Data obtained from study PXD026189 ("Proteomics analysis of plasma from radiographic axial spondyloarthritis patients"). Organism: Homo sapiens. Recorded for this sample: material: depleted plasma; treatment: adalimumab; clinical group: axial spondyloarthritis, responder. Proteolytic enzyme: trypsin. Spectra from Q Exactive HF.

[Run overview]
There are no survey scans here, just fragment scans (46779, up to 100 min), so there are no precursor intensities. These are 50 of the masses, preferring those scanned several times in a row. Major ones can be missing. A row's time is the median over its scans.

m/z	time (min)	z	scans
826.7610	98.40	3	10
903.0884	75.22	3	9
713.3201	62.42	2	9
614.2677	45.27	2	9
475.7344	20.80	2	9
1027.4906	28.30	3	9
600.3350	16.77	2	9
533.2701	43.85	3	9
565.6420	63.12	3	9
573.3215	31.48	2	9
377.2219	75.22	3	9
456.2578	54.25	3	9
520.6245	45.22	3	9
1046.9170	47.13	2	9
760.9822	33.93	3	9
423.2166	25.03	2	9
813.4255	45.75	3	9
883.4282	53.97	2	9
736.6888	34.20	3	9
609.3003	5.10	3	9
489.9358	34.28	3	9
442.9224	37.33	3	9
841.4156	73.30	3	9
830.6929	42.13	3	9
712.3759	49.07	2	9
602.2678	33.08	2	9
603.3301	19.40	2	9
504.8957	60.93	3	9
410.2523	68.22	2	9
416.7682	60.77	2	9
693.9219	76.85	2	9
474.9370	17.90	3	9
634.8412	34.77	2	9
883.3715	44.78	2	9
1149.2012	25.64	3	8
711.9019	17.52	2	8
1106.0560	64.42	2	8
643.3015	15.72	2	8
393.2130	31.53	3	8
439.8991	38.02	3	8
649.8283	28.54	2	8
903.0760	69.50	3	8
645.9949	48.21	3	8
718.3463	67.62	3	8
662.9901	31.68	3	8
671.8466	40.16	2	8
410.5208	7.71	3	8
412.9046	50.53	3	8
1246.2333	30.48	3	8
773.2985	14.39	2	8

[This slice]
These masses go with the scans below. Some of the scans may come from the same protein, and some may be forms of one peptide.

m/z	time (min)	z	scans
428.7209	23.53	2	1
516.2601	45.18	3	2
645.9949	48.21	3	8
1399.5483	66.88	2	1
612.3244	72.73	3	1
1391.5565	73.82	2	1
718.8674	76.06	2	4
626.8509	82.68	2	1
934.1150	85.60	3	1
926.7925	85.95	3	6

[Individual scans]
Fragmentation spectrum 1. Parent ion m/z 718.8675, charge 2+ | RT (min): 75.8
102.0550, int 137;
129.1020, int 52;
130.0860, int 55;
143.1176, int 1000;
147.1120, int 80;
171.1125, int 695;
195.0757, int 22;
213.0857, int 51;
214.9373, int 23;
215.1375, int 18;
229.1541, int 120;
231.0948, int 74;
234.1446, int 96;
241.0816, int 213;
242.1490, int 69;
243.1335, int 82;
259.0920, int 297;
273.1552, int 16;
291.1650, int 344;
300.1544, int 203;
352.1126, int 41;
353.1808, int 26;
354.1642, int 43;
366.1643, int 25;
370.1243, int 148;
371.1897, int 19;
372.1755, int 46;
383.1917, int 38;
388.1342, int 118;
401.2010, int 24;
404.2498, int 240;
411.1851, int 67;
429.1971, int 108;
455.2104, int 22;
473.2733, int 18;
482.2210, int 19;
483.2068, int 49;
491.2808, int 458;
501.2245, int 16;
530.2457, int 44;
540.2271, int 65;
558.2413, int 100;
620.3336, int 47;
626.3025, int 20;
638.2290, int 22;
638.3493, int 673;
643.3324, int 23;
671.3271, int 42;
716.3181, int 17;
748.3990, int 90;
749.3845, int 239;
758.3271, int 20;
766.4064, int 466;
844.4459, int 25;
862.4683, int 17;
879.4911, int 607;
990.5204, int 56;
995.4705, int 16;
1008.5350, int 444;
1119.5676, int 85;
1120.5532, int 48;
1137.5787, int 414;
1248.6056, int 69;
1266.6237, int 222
Interpretation: GLEEELQFSLGSK
Estimated probability: 99%
Source protein: Complement C4-A (C4A, P0C0L4) (or a close relative)
Fragment ions: 147.1120 [y1] | 234.1446 [y2] | 291.1650 [y3] | 404.2498 [y4] | 491.2808 [y5] | 638.3493 [y6] | 766.4064 [y7] | 879.4911 [y8] | 1008.5350 [y9] | 1137.5787 [y10] | 1266.6237 [y11] | 171.1125 [b2] | 300.1544 [b3] | 429.1971 [b4] | 558.2413 [b5] | 671.3271 [b6] | 129.1020 [y1-H2O] | 130.0860 [y1-NH3] | 273.1552 [y3-H2O] | 473.2733 [y5-H2O] | 620.3336 [y6-H2O] | 748.3990 [y7-H2O] | 749.3845 [y7-NH3] | 862.4683 [y8-NH3] | 990.5204 [y9-H2O] | 1119.5676 [y10-H2O] | 1120.5532 [y10-NH3] | 1248.6056 [y11-H2O] | 411.1851 [b4-H2O] | 540.2271 [b5-H2O] | 143.1176 [a2] | 401.2010 [a4] | 530.2457 [a5] | 643.3324 [a6] | 215.1375 [int LE-CO] | 231.0948 [int EE-CO] | 241.0816 [int EE-H2O] | 242.1490 [int LQ] | 243.1335 [int LE] | 259.0920 [int EE] | 353.1808 [int ELQ-H2O] | 354.1642 [int LEE-H2O] | 370.1243 [int EEE-H2O] | 371.1897 [int ELQ] | 372.1755 [int LEE] | 388.1342 [int EEE] | 102.0550 [immonium E]

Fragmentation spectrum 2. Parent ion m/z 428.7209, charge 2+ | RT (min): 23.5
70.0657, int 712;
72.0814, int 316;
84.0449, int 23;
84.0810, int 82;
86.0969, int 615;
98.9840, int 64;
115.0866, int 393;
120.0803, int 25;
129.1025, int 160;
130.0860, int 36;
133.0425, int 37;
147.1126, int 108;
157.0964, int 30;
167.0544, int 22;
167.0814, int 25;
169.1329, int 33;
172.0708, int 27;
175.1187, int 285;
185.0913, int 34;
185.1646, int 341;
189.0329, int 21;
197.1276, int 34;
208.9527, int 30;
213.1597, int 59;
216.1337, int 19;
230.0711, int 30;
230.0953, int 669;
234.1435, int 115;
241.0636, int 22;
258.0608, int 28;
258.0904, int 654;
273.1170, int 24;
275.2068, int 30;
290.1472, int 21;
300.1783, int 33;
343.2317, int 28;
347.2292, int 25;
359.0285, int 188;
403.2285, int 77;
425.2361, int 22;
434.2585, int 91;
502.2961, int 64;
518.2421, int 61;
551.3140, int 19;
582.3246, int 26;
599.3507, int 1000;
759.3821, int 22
Interpretation: PC[+57.0215]PVLDR
Estimated probability: 99%
Source protein: Complement C4-A (C4A, P0C0L4)
Fragment ions: 175.1187 [y1] | 290.1472 [y2] | 403.2285 [y3] | 502.2961 [y4] | 599.3507 [y5] | 300.1783 [y5^2] | 759.3821 [y6] | 258.0904 [b2] | 273.1170 [y2-NH3] | 582.3246 [y5-NH3] | 230.0953 [a2] | 169.1329 [int PV-CO] | 185.1646 [int VL-CO] | 197.1276 [int PV] | 213.1597 [int VL] | 425.2361 [int PVLD] | 70.0657 [immonium P] | 72.0814 [immonium V] | 86.0969 [immonium L/I] | 133.0425 [immonium C(cam)]

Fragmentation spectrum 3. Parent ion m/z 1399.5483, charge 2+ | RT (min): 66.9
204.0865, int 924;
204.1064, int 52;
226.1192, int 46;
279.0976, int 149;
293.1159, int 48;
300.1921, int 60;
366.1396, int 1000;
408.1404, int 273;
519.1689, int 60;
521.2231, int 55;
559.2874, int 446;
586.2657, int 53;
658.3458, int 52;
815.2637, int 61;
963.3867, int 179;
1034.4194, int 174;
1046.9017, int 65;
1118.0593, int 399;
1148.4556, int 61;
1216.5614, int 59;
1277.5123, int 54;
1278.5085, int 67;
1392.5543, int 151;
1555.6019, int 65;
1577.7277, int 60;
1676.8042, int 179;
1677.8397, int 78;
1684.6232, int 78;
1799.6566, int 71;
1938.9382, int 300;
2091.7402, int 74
Interpretation: GHVEYTM[+15.9949]EANEDYEDYEYDELPA
Estimated probability: 98%
Source protein: Complement C4-A (C4A, P0C0L4) (or a close relative)
Fragment ions: 300.1921 [y3] | 586.2657 [b5] | 963.3867 [b8] | 1034.4194 [b9] | 1148.4556 [b10] | 1277.5123 [b11] | 1392.5543 [b12] | 1555.6019 [b13] | 1684.6232 [b14] | 1799.6566 [b15] | 2091.7402 [b17] | 1278.5085 [b11 isotope]

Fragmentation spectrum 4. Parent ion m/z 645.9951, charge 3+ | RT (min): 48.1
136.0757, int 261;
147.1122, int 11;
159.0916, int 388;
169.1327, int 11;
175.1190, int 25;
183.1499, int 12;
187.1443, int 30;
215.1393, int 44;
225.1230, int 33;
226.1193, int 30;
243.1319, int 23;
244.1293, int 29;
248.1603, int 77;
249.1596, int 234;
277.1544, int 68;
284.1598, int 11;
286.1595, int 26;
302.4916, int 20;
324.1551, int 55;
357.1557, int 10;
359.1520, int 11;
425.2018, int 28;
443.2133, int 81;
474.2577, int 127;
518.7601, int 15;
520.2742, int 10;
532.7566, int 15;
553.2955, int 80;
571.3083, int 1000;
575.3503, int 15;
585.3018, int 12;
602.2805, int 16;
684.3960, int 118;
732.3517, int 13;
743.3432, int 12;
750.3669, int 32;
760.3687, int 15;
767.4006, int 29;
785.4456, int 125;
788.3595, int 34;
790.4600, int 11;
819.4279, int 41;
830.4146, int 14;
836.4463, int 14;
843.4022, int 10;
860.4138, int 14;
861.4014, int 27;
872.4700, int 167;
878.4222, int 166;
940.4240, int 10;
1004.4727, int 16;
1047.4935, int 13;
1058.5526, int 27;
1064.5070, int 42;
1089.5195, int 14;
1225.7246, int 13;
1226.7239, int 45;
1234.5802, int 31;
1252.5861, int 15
Interpretation: YLDKTEQWSTLPPETK
Estimated probability: 99%
Source protein: Complement C4-A (C4A, P0C0L4) (or a close relative)
Fragment ions: 147.1122 [y1] | 248.1603 [y2] | 474.2577 [y4] | 571.3083 [y5] | 286.1595 [y5^2] | 684.3960 [y6] | 785.4456 [y7] | 872.4700 [y8] | 1058.5526 [y9] | 830.4146 [y14^2] | 277.1544 [b2] | 520.2742 [b4] | 750.3669 [b6] | 878.4222 [b7] | 1064.5070 [b8] | 532.7566 [b8^2] | 1252.5861 [b10] | 553.2955 [y5-H2O] | 585.3018 [y10-NH3^2] | 732.3517 [b6-H2O] | 860.4138 [b7-H2O] | 861.4014 [b7-NH3] | 1234.5802 [b10-H2O] | 249.1596 [a2] | 187.1443 [int TL-CO] | 215.1393 [int TL] | 244.1293 [int DK] | 324.1551 [int PPE] | 425.2018 [int PPET] | 136.0757 [immonium Y] | 159.0916 [immonium W]

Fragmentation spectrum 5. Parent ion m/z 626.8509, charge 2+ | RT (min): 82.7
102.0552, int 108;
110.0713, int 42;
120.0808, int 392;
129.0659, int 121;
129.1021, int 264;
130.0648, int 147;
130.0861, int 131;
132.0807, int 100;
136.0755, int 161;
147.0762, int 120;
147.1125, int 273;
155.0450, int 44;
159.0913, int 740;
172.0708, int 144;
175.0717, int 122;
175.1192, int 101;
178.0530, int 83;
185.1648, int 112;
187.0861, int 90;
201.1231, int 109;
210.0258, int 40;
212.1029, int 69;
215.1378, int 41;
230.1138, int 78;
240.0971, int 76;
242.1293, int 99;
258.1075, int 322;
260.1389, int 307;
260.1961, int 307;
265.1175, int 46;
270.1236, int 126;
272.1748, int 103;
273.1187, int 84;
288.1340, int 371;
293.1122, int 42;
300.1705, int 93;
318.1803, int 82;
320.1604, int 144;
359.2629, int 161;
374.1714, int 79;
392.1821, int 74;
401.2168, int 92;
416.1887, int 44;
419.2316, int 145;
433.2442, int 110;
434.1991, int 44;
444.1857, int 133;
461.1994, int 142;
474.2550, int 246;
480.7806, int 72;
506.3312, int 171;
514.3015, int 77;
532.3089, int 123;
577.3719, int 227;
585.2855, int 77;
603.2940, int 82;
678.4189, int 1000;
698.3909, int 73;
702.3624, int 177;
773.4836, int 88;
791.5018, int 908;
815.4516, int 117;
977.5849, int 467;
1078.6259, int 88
Interpretation: SSTWLTAFVLK
Estimated probability: 99%
Source protein: Complement C4-A (C4A, P0C0L4) (or a close relative)
Fragment ions: 147.1125 [y1] | 260.1961 [y2] | 359.2629 [y3] | 506.3312 [y4] | 577.3719 [y5] | 678.4189 [y6] | 791.5018 [y7] | 977.5849 [y8] | 1078.6259 [y9] | 175.0717 [b2] | 129.1021 [y1-H2O] | 130.0861 [y1-NH3] | 773.4836 [y7-H2O] | 480.7806 [y8-NH3^2] | 258.1075 [b3-H2O] | 444.1857 [b4-H2O] | 147.0762 [a2] | 215.1378 [int LT] | 260.1389 [int TW-CO] | 270.1236 [int TW-H2O] | 272.1748 [int WL-CO] | 288.1340 [int TW] | 300.1705 [int WL] | 318.1803 [int AFV] | 320.1604 [int TAF] | 401.2168 [int TWL] | 419.2316 [int TAFV] | 433.2442 [int LTAF] | 120.0808 [immonium F] | 159.0913 [immonium W]

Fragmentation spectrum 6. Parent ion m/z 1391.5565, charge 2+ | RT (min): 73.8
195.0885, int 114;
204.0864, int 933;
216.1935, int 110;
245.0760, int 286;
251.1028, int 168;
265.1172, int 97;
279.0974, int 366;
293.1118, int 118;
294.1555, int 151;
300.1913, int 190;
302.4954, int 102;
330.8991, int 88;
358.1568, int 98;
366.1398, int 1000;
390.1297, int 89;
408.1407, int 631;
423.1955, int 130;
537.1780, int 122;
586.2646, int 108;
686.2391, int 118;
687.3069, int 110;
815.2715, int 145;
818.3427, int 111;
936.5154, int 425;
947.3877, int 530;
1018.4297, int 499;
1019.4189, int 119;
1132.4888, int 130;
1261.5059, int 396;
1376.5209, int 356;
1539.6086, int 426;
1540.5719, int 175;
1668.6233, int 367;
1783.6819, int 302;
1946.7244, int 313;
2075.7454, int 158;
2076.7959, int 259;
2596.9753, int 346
Relative to scan 3, the neutral mass is about 15.98 Da lighter. Shared peaks include that scan's b5 and y3. Moved by the same mass: that scan's b8 to 947.3877, b9 to 1018.4297, b10 to 1132.4888, b11 to 1261.5059, b13 to 1539.6086.
Interpretation: GHVEYTMEANEDYEDYEYDELPA
Estimated probability: 99%
Source protein: Complement C4-A (C4A, P0C0L4) (or a close relative)
Fragment ions: 300.1913 [y3] | 195.0885 [b2] | 294.1555 [b3] | 423.1955 [b4] | 586.2646 [b5] | 687.3069 [b6] | 818.3427 [b7] | 947.3877 [b8] | 1018.4297 [b9] | 1132.4888 [b10] | 1261.5059 [b11] | 1376.5209 [b12] | 1539.6086 [b13] | 1668.6233 [b14] | 1783.6819 [b15] | 1946.7244 [b16] | 2075.7454 [b17] | 245.0760 [int ED] | 251.1028 [int DY-CO] | 265.1172 [int YT] | 279.0974 [int DY] | 293.1118 [int EY] | 358.1568 [int DEL] | 390.1297 [int EDY-H2O] | 408.1407 [int EDY] | 537.1780 [int EDYE]

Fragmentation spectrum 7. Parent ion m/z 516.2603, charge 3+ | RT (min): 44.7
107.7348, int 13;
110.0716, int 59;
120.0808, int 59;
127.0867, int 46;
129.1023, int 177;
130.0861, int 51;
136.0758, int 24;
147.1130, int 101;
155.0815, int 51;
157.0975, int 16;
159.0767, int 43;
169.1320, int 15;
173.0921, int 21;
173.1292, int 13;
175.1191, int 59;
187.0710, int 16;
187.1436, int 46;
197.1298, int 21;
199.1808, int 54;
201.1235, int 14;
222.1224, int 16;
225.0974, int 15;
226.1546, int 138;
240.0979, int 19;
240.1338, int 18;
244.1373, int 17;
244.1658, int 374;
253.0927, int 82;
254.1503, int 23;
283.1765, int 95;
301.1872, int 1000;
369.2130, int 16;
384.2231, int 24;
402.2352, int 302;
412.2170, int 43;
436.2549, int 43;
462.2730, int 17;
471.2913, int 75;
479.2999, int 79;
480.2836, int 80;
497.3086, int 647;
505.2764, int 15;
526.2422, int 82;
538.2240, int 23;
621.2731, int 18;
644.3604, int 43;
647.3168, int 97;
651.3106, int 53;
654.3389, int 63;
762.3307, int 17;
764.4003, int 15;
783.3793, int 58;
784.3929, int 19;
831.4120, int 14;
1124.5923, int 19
Interpretation: DHAVDLIQ[+0.9840]KGYMR
Estimated probability: 90%
Source protein: Complement C4-A (C4A, P0C0L4) (or a close relative)
Fragment ions: 175.1191 [y1] | 526.2422 [y4] | 654.3389 [y5] | 783.3793 [y6] | 505.2764 [y8^2] | 1124.5923 [y9] | 253.0927 [b2] | 538.2240 [b5] | 651.3106 [b6] | 764.4003 [b7] | 225.0974 [a2] | 110.0716 [immonium H] | 136.0758 [immonium Y]

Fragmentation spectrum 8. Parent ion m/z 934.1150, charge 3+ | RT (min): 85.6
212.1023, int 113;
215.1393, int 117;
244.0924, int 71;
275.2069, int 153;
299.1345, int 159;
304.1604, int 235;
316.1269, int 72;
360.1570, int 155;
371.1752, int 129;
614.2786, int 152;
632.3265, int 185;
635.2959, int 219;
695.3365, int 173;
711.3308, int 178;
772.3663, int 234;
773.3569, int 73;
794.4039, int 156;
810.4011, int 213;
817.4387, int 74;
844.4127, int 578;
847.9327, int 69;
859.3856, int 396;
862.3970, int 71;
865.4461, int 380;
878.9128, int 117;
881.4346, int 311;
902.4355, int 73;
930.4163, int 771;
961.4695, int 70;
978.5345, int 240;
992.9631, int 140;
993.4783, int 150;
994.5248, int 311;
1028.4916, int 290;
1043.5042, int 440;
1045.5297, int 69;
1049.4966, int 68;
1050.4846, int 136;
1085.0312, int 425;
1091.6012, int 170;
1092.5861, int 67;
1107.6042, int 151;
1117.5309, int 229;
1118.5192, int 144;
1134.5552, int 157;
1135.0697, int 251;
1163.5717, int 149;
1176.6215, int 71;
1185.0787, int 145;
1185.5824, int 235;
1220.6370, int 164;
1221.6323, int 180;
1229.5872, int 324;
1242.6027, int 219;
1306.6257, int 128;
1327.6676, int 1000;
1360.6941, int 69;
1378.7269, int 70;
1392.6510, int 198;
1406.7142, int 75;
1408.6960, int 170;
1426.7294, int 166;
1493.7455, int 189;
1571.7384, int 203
Interpretation: STQDTVIALDALSAYWIASHTTEER + a sodium ion in place of a proton (+21.982 Da) (site open)
Estimated probability: 90%
Source protein: Complement C4-A (C4A, P0C0L4) (or a close relative)
Fragment ions: 304.1604 [y2] | 635.2959 [y5] | 772.3663 [y6] | 859.3856 [y7] | 930.4163 [y8] | 1043.5042 [y9] | 1229.5872 [y10] | 1392.6510 [y11] | 992.9631 [y17^2] | 1028.4916 [y18^2] | 1085.0312 [y19^2] | 1134.5552 [y20^2] | 1185.0787 [y21^2] | 1242.6027 [y22^2] | 1306.6257 [y23^2] | 1408.6960 [b14] | 1571.7384 [b15] | 299.1345 [b3-H2O] | 614.2786 [b6-H2O] | 1049.4966 [b10-NH3] | 1185.5824 [y21^2 isotope]

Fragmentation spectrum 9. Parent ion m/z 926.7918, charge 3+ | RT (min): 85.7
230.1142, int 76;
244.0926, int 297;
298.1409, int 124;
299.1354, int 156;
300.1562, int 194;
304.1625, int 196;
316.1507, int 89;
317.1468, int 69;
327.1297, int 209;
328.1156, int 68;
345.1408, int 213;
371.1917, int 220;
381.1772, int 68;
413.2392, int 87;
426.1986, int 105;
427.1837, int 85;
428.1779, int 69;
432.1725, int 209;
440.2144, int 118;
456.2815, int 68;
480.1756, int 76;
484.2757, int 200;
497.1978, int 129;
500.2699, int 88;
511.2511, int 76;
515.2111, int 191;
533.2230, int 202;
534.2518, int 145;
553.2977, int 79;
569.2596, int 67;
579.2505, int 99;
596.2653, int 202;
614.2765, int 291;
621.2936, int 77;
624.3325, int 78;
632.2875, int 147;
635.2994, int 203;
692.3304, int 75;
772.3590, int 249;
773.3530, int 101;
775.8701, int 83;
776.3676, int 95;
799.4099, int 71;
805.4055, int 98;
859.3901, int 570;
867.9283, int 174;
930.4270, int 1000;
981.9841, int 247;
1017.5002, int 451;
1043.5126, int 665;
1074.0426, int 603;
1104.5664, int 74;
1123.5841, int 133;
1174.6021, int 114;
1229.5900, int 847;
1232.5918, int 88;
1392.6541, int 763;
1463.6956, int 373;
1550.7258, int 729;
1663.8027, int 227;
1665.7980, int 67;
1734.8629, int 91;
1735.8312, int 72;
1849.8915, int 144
Compared with scan 8, this peptide measures about 21.97 Da lighter. Shared peaks include scan 8's y2, y5, y6, y7, y8, y9, y10 and y11. Shifted by that mass, divided by the ion's charge: that scan's y17^2 to 981.9841, y18^2 to 1017.5002, y19^2 to 1074.0426, y20^2 to 1123.5841.
Interpretation: STQDTVIALDALSAYWIASHTTEER
Estimated probability: 99%
Source protein: Complement C4-A (C4A, P0C0L4) (or a close relative)
Fragment ions: 304.1625 [y2] | 534.2518 [y4] | 635.2994 [y5] | 772.3590 [y6] | 859.3901 [y7] | 930.4270 [y8] | 1043.5126 [y9] | 1229.5900 [y10] | 1392.6541 [y11] | 1463.6956 [y12] | 1550.7258 [y13] | 775.8701 [y13^2] | 1663.8027 [y14] | 1734.8629 [y15] | 867.9283 [y15^2] | 1849.8915 [y16] | 981.9841 [y17^2] | 1017.5002 [y18^2] | 1074.0426 [y19^2] | 1123.5841 [y20^2] | 317.1468 [b3] | 432.1725 [b4] | 533.2230 [b5] | 632.2875 [b6] | 299.1354 [b3-H2O] | 515.2111 [b5-H2O] | 614.2765 [b6-H2O] | 230.1142 [int TQ] | 244.0926 [int QD] | 298.1409 [int DTV-H2O] | 300.1562 [int ALD] | 316.1507 [int DTV] | 327.1297 [int TQD-H2O] | 345.1408 [int TQD] | 371.1917 [int ALDA] | 413.2392 [int IALD] | 776.3676 [y13^2 isotope]

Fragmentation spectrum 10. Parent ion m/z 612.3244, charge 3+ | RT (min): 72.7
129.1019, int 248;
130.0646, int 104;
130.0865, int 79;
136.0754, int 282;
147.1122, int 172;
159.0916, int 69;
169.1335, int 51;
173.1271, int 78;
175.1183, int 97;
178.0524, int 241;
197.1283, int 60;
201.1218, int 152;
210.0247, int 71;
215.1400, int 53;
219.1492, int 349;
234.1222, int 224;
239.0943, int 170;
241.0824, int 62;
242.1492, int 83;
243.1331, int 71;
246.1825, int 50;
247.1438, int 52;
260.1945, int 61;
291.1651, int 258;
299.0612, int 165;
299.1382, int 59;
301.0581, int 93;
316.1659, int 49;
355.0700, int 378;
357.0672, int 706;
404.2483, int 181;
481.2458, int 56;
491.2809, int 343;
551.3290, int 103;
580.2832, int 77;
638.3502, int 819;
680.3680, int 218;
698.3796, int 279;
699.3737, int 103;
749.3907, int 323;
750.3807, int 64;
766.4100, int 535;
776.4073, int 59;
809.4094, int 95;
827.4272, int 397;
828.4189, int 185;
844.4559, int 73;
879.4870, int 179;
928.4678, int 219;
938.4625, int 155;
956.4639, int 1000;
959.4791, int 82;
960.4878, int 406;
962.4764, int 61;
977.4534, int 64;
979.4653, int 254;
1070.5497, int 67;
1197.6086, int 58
Relative to scan 1, this peptide measures about 398.23 Da heavier. The peaks in common include that scan's y1, y3, y4, y5, y6, y7 and y8. Moved by the same mass: scan 1's b3 to 698.3796 (b6 here), b4 to 827.4272 (b7 here), b5 to 956.4639 (b8 here).
Interpretation: Q[+0.9840]IRGLEEELQFSLGSK
Estimated probability: 98%
Source protein: Complement C4-A (C4A, P0C0L4) (or a close relative)
Fragment ions: 147.1122 [y1] | 291.1651 [y3] | 404.2483 [y4] | 491.2809 [y5] | 638.3502 [y6] | 766.4100 [y7] | 879.4870 [y8] | 243.1331 [b2] | 698.3796 [b6] | 827.4272 [b7] | 956.4639 [b8] | 1197.6086 [b10] | 129.1019 [y1-H2O] | 130.0865 [y1-NH3] | 844.4559 [y15-H2O^2] | 551.3290 [b5-H2O] | 680.3680 [b6-H2O] | 809.4094 [b7-H2O] | 938.4625 [b8-H2O] | 215.1400 [a2] | 928.4678 [a8] | 173.1271 [int SL-CO] | 201.1218 [int SL] | 242.1492 [int LQ]

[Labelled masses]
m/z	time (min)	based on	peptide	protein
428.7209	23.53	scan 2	PC[+57.0215]PVLDR	C4A
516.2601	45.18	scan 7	DHAVDLIQ[+0.9840]KGYMR	C4A (or a close relative)
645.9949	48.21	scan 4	YLDKTEQWSTLPPETK	C4A (or a close relative)
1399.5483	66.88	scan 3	GHVEYTM[+15.9949]EANEDYEDYEYDELPA	C4A (or a close relative)
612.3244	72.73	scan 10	Q[+0.9840]IRGLEEELQFSLGSK	C4A (or a close relative)
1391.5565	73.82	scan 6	GHVEYTMEANEDYEDYEYDELPA	C4A (or a close relative)
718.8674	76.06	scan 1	GLEEELQFSLGSK	C4A (or a close relative)
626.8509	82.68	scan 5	SSTWLTAFVLK	C4A (or a close relative)
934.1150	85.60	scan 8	STQDTVIALDALSAYWIASHTTEER and a sodium ion in place of a proton (+21.982 Da), position not fixed by the fragments	C4A (or a close relative)
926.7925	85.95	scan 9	STQDTVIALDALSAYWIASHTTEER	C4A (or a close relative)

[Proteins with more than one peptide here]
- Scans 1, 2, 3, 4, 5, 6, 7, 8, 9 and 10: 8 peptides of Complement C4-A (C4A, P0C0L4). These scans cover residues 1027-1055, 1074-1084, 1120-1126, 1301-1325, 1350-1365 and 1405-1427 of its 1744 residues. 7 of the peptides could also come from a close relative.